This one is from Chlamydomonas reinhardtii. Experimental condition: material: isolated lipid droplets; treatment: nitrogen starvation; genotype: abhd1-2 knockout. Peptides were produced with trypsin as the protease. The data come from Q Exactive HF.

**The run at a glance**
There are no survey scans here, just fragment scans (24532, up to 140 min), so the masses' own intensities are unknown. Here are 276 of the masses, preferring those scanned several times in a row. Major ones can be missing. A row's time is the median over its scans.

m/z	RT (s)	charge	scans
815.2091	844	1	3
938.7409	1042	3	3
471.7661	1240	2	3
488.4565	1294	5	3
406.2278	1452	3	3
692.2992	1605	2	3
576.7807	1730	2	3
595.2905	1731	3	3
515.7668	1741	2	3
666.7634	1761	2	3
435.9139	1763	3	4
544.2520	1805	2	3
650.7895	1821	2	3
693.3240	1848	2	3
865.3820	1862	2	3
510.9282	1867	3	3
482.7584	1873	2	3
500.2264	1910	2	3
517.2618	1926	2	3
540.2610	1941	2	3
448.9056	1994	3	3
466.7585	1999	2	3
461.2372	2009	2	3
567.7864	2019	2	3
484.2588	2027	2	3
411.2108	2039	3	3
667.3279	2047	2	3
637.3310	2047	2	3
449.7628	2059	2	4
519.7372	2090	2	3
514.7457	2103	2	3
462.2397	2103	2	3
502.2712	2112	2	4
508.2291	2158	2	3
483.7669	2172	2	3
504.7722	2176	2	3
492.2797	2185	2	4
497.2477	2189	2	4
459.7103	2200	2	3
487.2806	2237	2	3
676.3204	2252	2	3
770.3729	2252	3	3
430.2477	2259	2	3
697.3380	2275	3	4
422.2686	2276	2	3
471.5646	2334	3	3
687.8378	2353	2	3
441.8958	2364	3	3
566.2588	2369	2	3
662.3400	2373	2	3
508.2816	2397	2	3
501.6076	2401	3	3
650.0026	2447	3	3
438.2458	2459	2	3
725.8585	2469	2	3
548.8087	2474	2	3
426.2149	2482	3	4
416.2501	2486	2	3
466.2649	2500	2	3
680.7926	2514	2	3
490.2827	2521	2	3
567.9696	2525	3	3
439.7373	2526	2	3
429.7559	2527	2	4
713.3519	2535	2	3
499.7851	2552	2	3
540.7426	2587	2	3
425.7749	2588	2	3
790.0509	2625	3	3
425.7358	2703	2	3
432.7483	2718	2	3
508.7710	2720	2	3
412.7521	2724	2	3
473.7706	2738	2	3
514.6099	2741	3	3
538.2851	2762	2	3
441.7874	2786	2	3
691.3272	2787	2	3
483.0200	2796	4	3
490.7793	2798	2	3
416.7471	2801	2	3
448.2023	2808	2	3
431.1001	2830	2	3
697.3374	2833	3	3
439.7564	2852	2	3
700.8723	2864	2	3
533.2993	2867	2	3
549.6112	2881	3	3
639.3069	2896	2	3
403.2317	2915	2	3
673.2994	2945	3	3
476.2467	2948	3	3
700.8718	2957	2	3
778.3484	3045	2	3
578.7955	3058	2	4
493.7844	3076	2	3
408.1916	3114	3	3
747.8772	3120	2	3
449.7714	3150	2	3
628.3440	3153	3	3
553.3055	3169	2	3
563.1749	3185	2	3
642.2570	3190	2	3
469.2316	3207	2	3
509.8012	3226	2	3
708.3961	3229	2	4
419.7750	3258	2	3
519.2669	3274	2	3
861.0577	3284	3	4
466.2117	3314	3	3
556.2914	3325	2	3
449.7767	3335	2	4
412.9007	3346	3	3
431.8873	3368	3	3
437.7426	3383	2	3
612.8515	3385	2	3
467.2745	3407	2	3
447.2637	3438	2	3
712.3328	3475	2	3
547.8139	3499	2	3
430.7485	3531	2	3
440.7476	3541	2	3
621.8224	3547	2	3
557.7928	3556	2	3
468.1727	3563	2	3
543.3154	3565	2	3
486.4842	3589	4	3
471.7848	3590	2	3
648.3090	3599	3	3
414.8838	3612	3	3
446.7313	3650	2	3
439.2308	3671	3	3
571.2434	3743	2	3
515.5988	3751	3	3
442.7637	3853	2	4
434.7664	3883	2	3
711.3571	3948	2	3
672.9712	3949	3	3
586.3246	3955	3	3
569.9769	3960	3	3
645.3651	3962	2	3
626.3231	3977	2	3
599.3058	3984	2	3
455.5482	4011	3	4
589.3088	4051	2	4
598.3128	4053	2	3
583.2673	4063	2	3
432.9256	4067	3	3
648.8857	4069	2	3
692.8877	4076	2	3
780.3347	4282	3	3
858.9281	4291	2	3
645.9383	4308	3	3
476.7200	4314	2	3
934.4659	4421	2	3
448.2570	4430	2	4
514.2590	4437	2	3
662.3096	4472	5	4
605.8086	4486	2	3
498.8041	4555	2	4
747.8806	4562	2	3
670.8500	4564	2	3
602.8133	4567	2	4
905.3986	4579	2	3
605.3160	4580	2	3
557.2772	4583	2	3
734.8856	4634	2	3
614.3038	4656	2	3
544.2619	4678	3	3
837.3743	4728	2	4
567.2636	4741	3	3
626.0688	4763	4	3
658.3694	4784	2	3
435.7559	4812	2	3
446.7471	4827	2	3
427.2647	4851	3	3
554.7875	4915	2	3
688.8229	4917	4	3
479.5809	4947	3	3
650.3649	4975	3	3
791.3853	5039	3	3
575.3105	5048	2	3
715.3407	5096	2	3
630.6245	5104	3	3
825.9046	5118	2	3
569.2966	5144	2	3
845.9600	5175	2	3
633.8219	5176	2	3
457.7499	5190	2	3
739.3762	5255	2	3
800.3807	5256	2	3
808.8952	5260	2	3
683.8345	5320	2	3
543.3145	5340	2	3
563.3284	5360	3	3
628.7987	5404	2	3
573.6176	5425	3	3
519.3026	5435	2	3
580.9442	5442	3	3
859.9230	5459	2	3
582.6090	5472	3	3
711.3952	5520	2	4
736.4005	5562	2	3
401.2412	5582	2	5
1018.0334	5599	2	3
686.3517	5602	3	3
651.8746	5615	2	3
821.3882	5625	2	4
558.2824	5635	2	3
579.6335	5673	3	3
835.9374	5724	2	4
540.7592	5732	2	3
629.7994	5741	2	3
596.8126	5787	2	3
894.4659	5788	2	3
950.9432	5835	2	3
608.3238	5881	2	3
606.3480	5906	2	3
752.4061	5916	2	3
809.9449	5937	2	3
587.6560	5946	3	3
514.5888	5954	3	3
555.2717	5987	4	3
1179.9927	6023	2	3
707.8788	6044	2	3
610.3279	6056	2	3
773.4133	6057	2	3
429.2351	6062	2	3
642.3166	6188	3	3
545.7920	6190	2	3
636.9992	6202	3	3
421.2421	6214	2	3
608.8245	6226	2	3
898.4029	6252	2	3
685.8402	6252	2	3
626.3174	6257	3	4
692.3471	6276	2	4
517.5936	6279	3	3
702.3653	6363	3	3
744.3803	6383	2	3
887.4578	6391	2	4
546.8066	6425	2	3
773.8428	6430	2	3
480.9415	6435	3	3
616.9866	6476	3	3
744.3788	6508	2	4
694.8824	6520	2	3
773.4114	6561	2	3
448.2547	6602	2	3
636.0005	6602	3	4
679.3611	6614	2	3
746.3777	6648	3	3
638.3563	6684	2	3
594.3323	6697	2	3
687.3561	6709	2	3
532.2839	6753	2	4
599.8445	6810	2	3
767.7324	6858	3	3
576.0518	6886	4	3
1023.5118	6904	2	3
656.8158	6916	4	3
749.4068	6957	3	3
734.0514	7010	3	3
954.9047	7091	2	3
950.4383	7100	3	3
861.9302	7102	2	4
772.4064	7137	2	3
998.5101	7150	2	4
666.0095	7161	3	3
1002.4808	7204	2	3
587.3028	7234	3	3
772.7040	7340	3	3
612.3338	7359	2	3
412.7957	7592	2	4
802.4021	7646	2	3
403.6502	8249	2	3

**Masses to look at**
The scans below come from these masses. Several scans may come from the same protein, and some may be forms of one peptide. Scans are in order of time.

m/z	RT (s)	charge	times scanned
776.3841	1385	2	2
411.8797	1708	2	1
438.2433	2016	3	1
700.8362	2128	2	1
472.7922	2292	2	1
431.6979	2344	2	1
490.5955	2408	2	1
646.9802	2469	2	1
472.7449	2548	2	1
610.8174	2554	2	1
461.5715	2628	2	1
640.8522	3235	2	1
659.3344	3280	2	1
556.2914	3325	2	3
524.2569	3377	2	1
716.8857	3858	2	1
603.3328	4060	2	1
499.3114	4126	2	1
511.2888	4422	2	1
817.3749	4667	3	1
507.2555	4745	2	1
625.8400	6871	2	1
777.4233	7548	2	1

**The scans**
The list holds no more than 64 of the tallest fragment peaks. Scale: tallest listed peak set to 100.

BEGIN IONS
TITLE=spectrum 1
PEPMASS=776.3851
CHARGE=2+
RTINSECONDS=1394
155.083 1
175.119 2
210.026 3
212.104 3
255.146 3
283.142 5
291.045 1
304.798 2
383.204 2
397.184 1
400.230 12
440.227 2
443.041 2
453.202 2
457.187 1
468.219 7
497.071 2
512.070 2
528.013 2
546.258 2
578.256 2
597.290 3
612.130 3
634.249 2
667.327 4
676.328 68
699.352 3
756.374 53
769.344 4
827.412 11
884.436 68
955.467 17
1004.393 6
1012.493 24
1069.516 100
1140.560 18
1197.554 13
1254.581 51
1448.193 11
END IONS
Top candidate: LSPGGAGGAGAGGGGQPGAR
Reliability: 0.99
Protein: Patatin (CHLRE_06g262400v5, A0A2K3DMS3)
Labelled peaks: internal PG 155.083, y1 175.119, internal PGG 212.104, internal GQP 283.142, y4-NH3 383.204, internal PGGAGG 397.184, y4 400.230, b8 597.290, y18++ 676.328, y8 699.352, y9 756.374, y10 827.412, y11 884.436, y12 955.467, y13 1012.493, y14 1069.516, y15 1140.560, y16 1197.554, y17 1254.581

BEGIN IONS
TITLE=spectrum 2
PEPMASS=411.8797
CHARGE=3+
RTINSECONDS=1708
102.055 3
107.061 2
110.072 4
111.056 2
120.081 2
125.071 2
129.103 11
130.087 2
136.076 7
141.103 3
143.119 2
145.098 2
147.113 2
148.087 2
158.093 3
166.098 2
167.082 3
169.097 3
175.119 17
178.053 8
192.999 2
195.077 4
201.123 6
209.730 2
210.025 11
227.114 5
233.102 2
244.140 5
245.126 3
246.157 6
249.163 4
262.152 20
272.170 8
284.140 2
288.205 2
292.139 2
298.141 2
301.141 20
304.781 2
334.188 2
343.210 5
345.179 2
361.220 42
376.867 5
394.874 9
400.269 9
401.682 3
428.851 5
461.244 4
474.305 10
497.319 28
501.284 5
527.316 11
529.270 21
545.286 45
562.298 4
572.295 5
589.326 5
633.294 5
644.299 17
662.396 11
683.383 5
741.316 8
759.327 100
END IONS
Top candidate: SRVGEDDLVSR at M+1
Reliability: 0.99
Protein: Cytidyltransferase-like domain-containing protein (CHLRE_06g278116v5, A0A2K3DNV8)
Labelled peaks: Imm-E 102.055, y1-NH3 158.093, y1 175.119, b2-NH3 227.114, b2 244.140, y2-NH3 245.126, y2 262.152, b3 343.210, y3 361.220, y4 474.305, b5 529.270, y5 589.326, b6 644.299, b7-H2O 741.316, b7 759.327

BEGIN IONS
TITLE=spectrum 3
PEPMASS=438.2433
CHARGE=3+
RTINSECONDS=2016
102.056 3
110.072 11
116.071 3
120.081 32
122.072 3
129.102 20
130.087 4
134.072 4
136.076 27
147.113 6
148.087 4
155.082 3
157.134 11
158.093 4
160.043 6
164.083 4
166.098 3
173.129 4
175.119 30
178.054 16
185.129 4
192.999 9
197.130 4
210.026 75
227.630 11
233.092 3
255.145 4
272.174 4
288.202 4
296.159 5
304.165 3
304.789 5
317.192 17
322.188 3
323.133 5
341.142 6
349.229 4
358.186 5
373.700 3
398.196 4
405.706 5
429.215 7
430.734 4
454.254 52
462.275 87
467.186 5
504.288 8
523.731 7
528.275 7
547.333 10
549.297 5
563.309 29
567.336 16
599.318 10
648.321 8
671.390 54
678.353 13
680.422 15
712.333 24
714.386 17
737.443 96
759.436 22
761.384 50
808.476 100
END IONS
Top candidate: FNDKAGLLHAAR
Reliability: 0.99
Protein: Cytidyltransferase-like domain-containing protein (CHLRE_06g278116v5, A0A2K3DNV8)
Labelled peaks: Imm-H 110.072, Imm-F 120.081, y1-NH3 158.093, y1 175.119, y4++ 227.630, y3 317.192, internal LHA 322.188, b7++ 373.700, y4 454.254, y5 567.336, y6 680.422, y7 737.443, y8 808.476

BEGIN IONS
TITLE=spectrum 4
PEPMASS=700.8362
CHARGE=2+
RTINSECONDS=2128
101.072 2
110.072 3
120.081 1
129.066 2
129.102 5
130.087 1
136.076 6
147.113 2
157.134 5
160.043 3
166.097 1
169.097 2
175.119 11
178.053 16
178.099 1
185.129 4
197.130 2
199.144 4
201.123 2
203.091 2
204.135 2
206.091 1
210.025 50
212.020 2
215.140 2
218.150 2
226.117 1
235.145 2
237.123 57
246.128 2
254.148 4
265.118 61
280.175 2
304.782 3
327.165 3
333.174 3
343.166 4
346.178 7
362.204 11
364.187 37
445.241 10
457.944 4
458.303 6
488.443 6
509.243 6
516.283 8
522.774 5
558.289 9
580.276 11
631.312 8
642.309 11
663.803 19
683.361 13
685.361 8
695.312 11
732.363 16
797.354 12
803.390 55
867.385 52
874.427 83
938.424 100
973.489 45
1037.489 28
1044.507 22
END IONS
Top candidate: TYVVAATDAM(+15.99)SGAK
Reliability: 0.90
Protein: UDP-N-acetylglucosamine transferase subunit ALG14 (CHLRE_16g669950v5, A8JB53)
Labelled peaks: internal GA-CO 101.072, internal GA 129.066, y1-H2O 129.102, y1-NH3 130.087, Imm-Y 136.076, y1 147.113, internal VV 199.144, y2-NH3 201.123, y2 218.150, a2 237.123, b2 265.118, b3-H2O 346.178, y4 362.204, b3 364.187, b4-H2O 445.241, y5 509.243, b5-H2O 516.283, y6 580.276, y7 695.312, b8-H2O 803.390, y9 867.385, b9-H2O 874.427, y10 938.424, y11-CH4SO 973.489, y11 1037.489

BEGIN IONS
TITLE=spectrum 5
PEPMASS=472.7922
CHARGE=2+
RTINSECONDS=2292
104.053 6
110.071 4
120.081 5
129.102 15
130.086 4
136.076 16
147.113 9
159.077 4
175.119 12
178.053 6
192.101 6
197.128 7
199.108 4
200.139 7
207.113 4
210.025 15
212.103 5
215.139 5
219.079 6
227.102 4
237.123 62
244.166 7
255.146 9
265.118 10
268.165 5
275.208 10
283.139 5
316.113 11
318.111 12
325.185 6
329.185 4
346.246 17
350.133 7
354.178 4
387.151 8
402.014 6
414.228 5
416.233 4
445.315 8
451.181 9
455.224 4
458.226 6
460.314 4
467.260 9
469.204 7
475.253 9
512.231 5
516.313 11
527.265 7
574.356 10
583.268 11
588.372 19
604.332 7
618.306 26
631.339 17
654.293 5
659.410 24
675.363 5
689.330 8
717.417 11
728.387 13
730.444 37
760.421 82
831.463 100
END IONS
Top candidate: LTAAGATIVK
Reliability: 0.99
Protein: Secretory carrier-associated membrane protein (CHLRE_02g089900v5, A0A2K3E134)
Labelled peaks: y1-H2O 129.102, y1-NH3 130.086, y1 147.113, b2-H2O 197.128, b2 215.139, b3-H2O 268.165, y4 460.314, b6-H2O 467.260, y6 588.372, y7 659.410, y8 730.444
Looks chimeric with: TYADMAGEEVAKK [z=3] - b2 265.118, y2 275.208, y3 346.246, y4 445.315, b4 451.181, y5 574.356, y7 760.421

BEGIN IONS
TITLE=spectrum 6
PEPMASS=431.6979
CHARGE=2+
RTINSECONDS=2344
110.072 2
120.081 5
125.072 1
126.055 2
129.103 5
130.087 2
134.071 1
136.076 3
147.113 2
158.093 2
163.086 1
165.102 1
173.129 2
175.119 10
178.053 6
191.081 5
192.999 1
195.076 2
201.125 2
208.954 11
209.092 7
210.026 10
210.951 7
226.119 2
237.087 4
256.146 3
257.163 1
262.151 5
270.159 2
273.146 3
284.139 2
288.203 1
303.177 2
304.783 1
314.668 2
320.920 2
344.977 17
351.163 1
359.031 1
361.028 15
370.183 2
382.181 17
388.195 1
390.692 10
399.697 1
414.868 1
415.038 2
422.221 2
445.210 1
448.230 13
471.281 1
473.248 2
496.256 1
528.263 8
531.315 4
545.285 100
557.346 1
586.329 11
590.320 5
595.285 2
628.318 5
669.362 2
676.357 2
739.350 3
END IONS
Top candidate: not identified

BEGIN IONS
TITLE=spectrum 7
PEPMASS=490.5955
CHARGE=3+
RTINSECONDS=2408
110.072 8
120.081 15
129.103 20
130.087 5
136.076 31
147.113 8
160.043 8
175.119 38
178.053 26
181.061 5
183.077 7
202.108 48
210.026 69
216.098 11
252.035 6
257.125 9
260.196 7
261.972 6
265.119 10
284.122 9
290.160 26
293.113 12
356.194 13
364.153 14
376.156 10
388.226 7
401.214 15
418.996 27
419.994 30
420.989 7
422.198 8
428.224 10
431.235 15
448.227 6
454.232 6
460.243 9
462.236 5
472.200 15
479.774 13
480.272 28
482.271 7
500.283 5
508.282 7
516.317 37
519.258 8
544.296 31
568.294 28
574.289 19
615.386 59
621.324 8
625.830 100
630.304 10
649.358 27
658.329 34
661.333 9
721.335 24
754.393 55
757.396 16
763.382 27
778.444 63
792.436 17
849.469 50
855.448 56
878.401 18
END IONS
Top candidate: TVETALTSVHGAQR
Reliability: 0.90
Protein: Amine oxidase (CHLRE_09g402515v5, A0A2K3DF48)
Labelled peaks: Imm-H 110.072, y1 175.119, y8++ 428.224, y4 431.235, y5 568.294, y7 754.393, y8 855.448

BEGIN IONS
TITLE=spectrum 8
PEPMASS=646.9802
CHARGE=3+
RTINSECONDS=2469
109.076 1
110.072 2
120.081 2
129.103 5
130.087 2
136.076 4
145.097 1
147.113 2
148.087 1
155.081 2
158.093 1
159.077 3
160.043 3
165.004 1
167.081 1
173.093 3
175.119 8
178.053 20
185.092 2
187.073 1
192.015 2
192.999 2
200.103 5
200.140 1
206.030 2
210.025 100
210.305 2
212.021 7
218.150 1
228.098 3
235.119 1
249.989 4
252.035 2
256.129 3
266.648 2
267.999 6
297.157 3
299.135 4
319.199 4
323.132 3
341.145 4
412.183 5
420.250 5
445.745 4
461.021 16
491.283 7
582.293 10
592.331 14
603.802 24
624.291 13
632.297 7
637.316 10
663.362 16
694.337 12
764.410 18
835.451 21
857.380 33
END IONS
Top candidate: AATDAEASASASAATATATTAK
Reliability: 0.90
Protein: Uncharacterized protein (CHLRE_06g296500v5, A8IPD5)
Labelled peaks: y1-H2O 129.103, y1-NH3 130.087, y1 147.113, y2-H2O 200.140, y2 218.150, y3 319.199, b4-H2O 341.145, b5-H2O 412.183, y4 420.250, y5 491.283, y6 592.331, y7 663.362, y8 764.410, y9 835.451

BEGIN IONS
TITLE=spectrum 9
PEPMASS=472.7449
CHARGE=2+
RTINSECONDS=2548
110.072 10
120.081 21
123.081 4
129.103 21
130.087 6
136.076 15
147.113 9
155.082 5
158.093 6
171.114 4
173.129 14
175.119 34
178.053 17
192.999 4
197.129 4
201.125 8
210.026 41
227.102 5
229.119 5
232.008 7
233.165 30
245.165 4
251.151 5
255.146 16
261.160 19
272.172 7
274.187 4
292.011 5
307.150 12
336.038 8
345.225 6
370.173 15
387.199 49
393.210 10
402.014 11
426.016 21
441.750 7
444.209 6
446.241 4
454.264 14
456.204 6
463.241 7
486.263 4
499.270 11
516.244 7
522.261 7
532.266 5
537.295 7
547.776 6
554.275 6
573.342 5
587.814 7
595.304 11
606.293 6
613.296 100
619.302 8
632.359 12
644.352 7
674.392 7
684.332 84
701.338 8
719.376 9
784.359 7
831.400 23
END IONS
Top candidate: LFAPEPDR
Reliability: 0.99
Protein: Protein ROOT HAIR DEFECTIVE 3 homolog (CHLRE_10g439600v5, A0A2K3DAF4)
Labelled peaks: Imm-F 120.081, y1-NH3 158.093, y1 175.119, internal PE 227.102, a2 233.165, b2 261.160, y5++ 307.150, y3-NH3 370.173, y3 387.199, y4 516.244, y5 613.296, y6 684.332, y7 831.400

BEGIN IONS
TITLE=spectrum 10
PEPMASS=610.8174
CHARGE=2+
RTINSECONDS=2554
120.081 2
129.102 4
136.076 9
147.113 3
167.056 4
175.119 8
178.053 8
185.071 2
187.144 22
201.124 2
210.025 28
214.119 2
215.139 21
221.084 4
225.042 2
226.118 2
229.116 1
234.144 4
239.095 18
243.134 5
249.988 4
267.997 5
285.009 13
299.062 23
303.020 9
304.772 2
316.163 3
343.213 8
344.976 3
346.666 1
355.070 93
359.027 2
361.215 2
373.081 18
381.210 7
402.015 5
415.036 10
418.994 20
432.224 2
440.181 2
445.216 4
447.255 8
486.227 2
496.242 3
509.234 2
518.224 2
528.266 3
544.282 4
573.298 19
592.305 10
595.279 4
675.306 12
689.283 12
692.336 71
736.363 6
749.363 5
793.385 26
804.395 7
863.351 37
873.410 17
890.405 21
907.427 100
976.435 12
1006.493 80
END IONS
Top candidate: TLVNTPYQER
Reliability: 0.99
Protein: Uncharacterized protein (CHLRE_17g702250v5, A0A2K3CP03)
Labelled peaks: Imm-Y 136.076, y1 175.119, a2 187.144, internal VN 214.119, b2 215.139, y3 432.224, y7-H2O++ 445.216, internal PYQE 518.224, y4 595.279, y5-NH3 675.306, y5 692.336, y6 793.385, y7-NH3 890.405, y7 907.427, y8 1006.493

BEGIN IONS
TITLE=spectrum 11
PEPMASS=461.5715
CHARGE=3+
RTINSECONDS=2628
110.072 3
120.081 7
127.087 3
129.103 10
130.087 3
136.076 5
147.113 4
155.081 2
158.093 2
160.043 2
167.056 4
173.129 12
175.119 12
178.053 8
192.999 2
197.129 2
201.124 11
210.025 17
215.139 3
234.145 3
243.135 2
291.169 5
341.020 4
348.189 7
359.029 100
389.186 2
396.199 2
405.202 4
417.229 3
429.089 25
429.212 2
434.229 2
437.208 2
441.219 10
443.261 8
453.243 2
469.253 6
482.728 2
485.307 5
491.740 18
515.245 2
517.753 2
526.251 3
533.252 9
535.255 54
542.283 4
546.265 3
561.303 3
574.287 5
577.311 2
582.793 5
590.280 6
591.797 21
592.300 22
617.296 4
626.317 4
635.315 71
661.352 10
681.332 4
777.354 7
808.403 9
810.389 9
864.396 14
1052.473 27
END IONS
Top candidate: ISISTSGGSFRN(+0.98)R
Reliability: 0.90
Protein: Keratin, type II cytoskeletal 5 (KRT5, P13647, Homo sapiens) (or a close relative), a common contaminant
Labelled peaks: Imm-F 120.081, y1-NH3 158.093, a2 173.129, y1 175.119, b2 201.124, y7-NH3++ 389.186, y8++ 441.219, y9++ 491.740, y10-H2O++ 526.251, y10++ 535.255, y11-H2O++ 582.793, y11++ 591.797, y11++ M+1 592.300, y12++ 635.315, y8-NH3 864.396, y10-NH3 1052.473

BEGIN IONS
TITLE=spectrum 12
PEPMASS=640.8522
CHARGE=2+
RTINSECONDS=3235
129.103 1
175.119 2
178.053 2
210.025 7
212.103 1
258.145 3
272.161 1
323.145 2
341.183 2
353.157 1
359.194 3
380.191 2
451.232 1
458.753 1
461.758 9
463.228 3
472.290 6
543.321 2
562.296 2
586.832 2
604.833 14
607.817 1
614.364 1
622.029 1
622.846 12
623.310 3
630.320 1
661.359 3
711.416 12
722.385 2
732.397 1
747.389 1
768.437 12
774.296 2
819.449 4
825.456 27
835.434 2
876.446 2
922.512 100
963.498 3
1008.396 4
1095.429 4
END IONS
Top candidate: SGLTPGGPAAPLSR
Reliability: 0.99
Protein: Patatin (CHLRE_06g262400v5, A0A2K3DMS3)
Labelled peaks: y1 175.119, internal PGG 212.103, b3 258.145, internal GLT 272.161, b4-H2O 341.183, b4 359.194, internal PGGPA 380.191, internal PGGPAA 451.232, y10++ 461.758, y4 472.290, y5 543.321, y6 614.364, y7 711.416, y8 768.437, y9 825.456, y10 922.512

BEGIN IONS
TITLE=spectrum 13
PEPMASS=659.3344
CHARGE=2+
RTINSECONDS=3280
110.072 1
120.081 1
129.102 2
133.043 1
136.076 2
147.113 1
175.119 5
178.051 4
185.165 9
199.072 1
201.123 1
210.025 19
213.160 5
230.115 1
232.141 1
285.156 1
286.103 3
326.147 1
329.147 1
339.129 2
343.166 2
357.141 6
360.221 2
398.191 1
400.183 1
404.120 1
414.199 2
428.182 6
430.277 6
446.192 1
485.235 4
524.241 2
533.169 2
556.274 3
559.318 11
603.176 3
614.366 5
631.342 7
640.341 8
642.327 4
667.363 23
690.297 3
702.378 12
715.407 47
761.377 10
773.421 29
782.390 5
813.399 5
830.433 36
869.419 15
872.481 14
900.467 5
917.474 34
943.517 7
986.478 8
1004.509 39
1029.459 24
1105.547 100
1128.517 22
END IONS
Top candidate: ESSAAVAAAAEAAAK
Reliability: 0.99
Protein: Uncharacterized protein (CHLRE_06g296500v5, A8IPD5)
Labelled peaks: y1-H2O 129.102, y1 147.113, b2-H2O 199.072, y2-NH3 201.123, b3-H2O 286.103, b4-H2O 357.141, y4 360.221, b5-H2O 428.182, b5 446.192, y7 631.342, y8 702.378, y9 773.421, y10 872.481, y11 943.517

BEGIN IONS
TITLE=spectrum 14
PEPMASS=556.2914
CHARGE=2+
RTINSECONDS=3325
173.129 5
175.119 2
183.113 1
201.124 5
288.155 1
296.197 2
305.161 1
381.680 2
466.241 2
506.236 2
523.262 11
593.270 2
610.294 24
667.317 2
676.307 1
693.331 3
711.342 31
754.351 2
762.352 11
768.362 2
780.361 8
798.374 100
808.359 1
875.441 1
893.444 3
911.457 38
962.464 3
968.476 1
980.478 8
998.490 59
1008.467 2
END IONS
Top candidate: ISISTSGGSFR
Reliability: 0.99
Protein: Keratin, type II cytoskeletal 5 (KRT5, P13647, Homo sapiens) (or a close relative), a common contaminant
Labelled peaks: a2 173.129, y1 175.119, b2-H2O 183.113, b2 201.124, internal SIS 288.155, b3-H2O 296.197, y2-NH3 305.161, y4 466.241, y5-NH3 506.236, y5 523.262, y6-NH3 593.270, y6 610.294, y7-H2O 693.331, y7 711.342, y8-H2O 780.361, y8 798.374, y9-H2O 893.444, y9 911.457, y10-H2O 980.478, y10 998.490

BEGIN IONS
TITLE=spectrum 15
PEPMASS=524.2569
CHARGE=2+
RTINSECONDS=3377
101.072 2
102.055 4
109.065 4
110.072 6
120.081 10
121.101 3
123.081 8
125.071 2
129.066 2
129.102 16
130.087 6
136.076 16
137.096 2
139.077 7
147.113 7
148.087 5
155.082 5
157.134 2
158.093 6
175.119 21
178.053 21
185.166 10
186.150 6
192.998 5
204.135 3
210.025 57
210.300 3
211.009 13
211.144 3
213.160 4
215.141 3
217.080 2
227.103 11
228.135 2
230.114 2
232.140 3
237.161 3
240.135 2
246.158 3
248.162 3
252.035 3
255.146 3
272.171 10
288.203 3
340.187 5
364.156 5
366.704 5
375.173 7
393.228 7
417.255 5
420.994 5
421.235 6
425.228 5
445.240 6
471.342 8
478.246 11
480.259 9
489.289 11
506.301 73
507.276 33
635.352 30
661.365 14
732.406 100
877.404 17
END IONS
Top candidate: EADPELFAR
Reliability: 0.90
Protein: CCR4-NOT transcription complex subunit 1 (CHLRE_14g632950v5, A0A2K3CYY3)
Labelled peaks: a1 102.055, Imm-F 120.081, y1-NH3 158.093, y1 175.119, internal PE 227.103, y2 246.158, internal PEL 340.187, y6++ 366.704, y3 393.228, y4-NH3 489.289, y4 506.301, y5 635.352, y6 732.406

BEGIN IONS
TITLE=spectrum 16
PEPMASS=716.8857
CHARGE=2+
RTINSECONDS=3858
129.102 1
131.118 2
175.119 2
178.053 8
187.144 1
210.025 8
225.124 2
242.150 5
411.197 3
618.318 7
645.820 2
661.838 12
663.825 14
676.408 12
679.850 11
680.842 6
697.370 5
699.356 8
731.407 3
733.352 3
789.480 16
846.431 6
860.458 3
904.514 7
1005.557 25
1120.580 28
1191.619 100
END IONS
Top candidate: LQADTDITTTVVR
Reliability: 0.99
Protein: Translocase of chloroplast 34 homolog, chloroplastic (TOC34, A8HYJ1)
Labelled peaks: y1 175.119, b2-NH3 225.124, b2 242.150, y6 676.408, y7 789.480, y8 904.514, y9 1005.557, y10 1120.580, y11 1191.619

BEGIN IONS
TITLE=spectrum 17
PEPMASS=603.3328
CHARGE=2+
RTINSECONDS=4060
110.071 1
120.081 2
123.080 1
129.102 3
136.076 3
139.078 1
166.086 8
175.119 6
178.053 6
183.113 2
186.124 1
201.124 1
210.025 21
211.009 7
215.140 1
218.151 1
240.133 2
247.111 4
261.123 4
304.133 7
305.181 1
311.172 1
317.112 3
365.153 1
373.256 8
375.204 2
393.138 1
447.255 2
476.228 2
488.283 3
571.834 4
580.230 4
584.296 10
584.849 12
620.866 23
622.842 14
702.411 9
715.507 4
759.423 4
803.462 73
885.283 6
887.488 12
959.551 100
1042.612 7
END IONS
Top candidate: VM(+15.99)GVTTLDVVR
Reliability: 0.99
Protein: Malate dehydrogenase, mitochondrial (Q42686)
Labelled peaks: y1 175.119, b2-CH4SO 183.113, internal VT 201.124, internal TL 215.140, b3-CH4SO 240.133, b2 247.111, b3 304.133, y3 373.256, y4 488.283, y6 702.411, y7 803.462, y9 959.551

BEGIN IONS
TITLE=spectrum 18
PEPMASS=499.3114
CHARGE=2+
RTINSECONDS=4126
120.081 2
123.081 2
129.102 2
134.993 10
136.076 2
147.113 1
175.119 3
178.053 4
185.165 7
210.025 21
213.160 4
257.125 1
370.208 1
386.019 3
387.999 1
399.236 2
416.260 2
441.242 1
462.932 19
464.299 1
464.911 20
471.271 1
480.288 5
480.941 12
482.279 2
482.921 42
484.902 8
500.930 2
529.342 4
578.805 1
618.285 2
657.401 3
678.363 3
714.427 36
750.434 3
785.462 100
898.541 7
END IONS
Top candidate: VLAGGALLGAR
Reliability: 0.99
Protein: Disease resistance R13L4/SHOC-2-like LRR domain-containing protein (CHLRE_12g503600v5, A0A2K3D326)
Labelled peaks: y1 175.119, a2 185.165, b2 213.160, internal AGGA 257.125, y4-NH3 399.236, y4 416.260, y5 529.342, y7 657.401, y8 714.427, y9 785.462, y10 898.541

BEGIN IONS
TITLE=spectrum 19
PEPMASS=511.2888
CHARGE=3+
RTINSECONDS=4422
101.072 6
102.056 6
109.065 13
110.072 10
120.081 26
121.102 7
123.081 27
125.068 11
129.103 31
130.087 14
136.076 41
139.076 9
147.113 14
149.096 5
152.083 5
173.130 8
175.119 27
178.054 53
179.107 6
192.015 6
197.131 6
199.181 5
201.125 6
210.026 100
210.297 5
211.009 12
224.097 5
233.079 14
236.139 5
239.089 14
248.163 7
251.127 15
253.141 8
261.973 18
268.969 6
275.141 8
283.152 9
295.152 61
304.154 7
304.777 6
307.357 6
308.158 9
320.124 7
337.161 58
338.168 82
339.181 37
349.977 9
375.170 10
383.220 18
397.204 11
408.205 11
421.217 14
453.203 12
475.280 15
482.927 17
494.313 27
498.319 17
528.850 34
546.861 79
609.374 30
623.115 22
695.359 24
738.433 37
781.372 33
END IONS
Top candidate: no confident match

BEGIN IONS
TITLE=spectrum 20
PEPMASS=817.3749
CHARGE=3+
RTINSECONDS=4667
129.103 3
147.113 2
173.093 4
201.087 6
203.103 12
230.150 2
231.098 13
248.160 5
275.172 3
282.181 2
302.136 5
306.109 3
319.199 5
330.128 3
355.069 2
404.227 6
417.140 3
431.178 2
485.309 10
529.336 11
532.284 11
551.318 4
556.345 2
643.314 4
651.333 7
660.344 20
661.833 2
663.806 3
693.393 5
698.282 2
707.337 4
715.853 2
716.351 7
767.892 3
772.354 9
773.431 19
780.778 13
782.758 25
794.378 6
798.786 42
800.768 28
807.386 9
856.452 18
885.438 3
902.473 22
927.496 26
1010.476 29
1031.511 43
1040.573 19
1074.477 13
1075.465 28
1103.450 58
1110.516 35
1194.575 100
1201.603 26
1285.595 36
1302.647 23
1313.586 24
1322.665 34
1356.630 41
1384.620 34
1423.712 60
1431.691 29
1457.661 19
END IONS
Top candidate: TEAESW(+31.99)YQTKYEELQQTAGR
Reliability: 0.85
Protein: Keratin, type II cytoskeletal 5 (KRT5, P13647, Homo sapiens) (or a close relative), a common contaminant
Labelled peaks: internal TA 173.093, internal EA 201.087, a2 203.103, internal TK 230.150, b2 231.098, b3 302.136, internal SW(+31.99) 306.109, internal EAE 330.128, y4 404.227, b4 431.178, y5 532.284, y6-NH3 643.314, y6 660.344, y11++ 661.833, y7 773.431, y8-NH3 885.438, y8 902.473, y16++ 1010.476, y9 1031.511, b17++ 1074.477, y18++ 1110.516, y10 1194.575, y11 1322.665, y12 1423.712

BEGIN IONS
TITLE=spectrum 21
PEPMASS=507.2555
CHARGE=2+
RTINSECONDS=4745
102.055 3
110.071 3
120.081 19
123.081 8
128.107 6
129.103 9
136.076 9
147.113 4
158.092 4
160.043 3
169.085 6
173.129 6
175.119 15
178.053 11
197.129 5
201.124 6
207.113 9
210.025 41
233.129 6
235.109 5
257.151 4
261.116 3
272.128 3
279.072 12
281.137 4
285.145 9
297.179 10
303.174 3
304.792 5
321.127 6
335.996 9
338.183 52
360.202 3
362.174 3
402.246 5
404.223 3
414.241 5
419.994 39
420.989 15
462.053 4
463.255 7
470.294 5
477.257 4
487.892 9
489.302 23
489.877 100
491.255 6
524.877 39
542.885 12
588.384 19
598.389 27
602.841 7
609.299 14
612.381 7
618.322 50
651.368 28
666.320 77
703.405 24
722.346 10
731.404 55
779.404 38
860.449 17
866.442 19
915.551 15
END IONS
Top candidate: FSLGGVDYR
Reliability: 0.99
Protein: Aldose 1-epimerase (CHLRE_06g262050v5, A8HXA9)
Labelled peaks: Imm-F 120.081, Imm-Y 136.076, y1-NH3 158.092, y1 175.119, a2 207.113, b2 235.109, y2 338.183, y5 609.299, y6 666.320, y7 779.404, y8 866.442

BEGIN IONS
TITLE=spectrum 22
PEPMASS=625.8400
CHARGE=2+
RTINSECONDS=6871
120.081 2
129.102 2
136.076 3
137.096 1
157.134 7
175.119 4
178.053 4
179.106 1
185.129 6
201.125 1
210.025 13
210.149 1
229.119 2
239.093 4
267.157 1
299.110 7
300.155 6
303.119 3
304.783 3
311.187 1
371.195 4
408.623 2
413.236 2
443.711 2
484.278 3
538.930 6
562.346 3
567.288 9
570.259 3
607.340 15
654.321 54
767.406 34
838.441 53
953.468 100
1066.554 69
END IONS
Top candidate: AIIDAISSTFGR
Reliability: 0.99
Protein: Translocase of chloroplast 34 homolog, chloroplastic (TOC34, A8HYJ1)
Labelled peaks: Imm-F 120.081, a2 157.134, y1 175.119, b2 185.129, internal IS 201.125, internal ID 229.119, internal IDA 300.155, b4 413.236, b5 484.278, y5 567.288, y6 654.321, y7 767.406, y8 838.441, y9 953.468, y10 1066.554

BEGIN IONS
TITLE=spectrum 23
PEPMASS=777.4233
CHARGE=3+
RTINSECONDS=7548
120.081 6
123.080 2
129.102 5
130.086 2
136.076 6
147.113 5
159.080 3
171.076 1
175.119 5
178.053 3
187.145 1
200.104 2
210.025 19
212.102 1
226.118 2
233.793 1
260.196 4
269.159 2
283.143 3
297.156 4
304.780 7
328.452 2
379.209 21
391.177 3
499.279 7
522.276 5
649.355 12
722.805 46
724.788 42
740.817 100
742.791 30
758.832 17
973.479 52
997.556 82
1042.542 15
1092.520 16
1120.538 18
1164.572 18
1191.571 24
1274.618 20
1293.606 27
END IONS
Top candidate: GPAAPQAVAQAQELPPDVESLIK at M+1
Reliability: 0.90
Protein: Cytidyltransferase-like domain-containing protein (CHLRE_06g278116v5, A0A2K3DNV8)
Labelled peaks: y1-H2O 129.102, y1-NH3 130.086, y1 147.113, y3++ 187.145, b3 226.118, y2 260.196, a4 269.159, b4 297.156, y9++ 499.279, y9 997.556

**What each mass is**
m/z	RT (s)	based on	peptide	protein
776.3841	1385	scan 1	LSPGGAGGAGAGGGGQPGAR	Patatin (A0A2K3DMS3)
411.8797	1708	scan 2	SRVGEDDLVSR at M+1	Cytidyltransferase-like domain-containing protein (A0A2K3DNV8)
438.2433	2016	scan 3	FNDKAGLLHAAR	Cytidyltransferase-like domain-containing protein (A0A2K3DNV8)
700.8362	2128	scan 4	TYVVAATDAM(+15.99)SGAK	UDP-N-acetylglucosamine transferase subunit ALG14 (A8JB53)
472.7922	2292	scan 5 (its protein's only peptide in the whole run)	LTAAGATIVK	Secretory carrier-associated membrane protein (A0A2K3E134) (rests on one peptide)
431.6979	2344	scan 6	unknown	-
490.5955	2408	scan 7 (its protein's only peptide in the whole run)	TVETALTSVHGAQR	Amine oxidase (A0A2K3DF48) (rests on one peptide)
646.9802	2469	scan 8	AATDAEASASASAATATATTAK	Uncharacterized protein (A8IPD5)
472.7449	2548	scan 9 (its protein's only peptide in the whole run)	LFAPEPDR	Protein ROOT HAIR DEFECTIVE 3 homolog (A0A2K3DAF4) (rests on one peptide)
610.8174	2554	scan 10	TLVNTPYQER	Uncharacterized protein (A0A2K3CP03)
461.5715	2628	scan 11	ISISTSGGSFRN(+0.98)R	KRT5 of Homo sapiens (or a close relative), a contaminant
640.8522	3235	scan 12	SGLTPGGPAAPLSR	Patatin (A0A2K3DMS3)
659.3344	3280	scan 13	ESSAAVAAAAEAAAK	Uncharacterized protein (A8IPD5)
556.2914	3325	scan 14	ISISTSGGSFR	KRT5 of Homo sapiens (or a close relative), a contaminant
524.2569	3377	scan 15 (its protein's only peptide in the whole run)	EADPELFAR	CCR4-NOT transcription complex subunit 1 (A0A2K3CYY3) (rests on one peptide)
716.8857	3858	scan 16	LQADTDITTTVVR	TOC34
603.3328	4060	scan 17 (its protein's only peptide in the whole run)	VM(+15.99)GVTTLDVVR	Malate dehydrogenase, mitochondrial (Q42686) (rests on one peptide)
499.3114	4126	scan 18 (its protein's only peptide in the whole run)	VLAGGALLGAR	Disease resistance R13L4/SHOC-2-like LRR domain-containing protein (A0A2K3D326) (rests on one peptide)
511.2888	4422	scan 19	unknown	-
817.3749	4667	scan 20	TEAESW(+31.99)YQTKYEELQQTAGR	KRT5 of Homo sapiens (or a close relative), a contaminant
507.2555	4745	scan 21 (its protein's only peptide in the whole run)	FSLGGVDYR	Aldose 1-epimerase (A8HXA9) (rests on one peptide)
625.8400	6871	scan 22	AIIDAISSTFGR	TOC34
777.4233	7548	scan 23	GPAAPQAVAQAQELPPDVESLIK at M+1	Cytidyltransferase-like domain-containing protein (A0A2K3DNV8)

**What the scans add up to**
- Scans 1 and 12: 2 peptides of Patatin (CHLRE_06g262400v5, A0A2K3DMS3). These scans cover residues 1200-1213 and 1621-1640 of its 2002 residues.
- Scans 2, 3 and 23: 3 peptides of Cytidyltransferase-like domain-containing protein (CHLRE_06g278116v5, A0A2K3DNV8). These scans cover residues 31-53, 182-192 and 375-386 of its 480 residues.
- Scans 8 and 13: 2 peptides of Uncharacterized protein (CHLRE_06g296500v5, A8IPD5). These scans cover residues 115-136 and 604-618 of its 652 residues.
- Scans 11, 14 and 20: 3 peptides of Keratin, type II cytoskeletal 5 (KRT5, P13647, Homo sapiens), a common contaminant. These scans cover residues 74-86 and 355-374 of its 590 residues.
- Scans 16 and 22: 2 peptides of Translocase of chloroplast 34 homolog, chloroplastic (TOC34, A8HYJ1). These scans cover residues 125-137 and 205-216 of its 397 residues.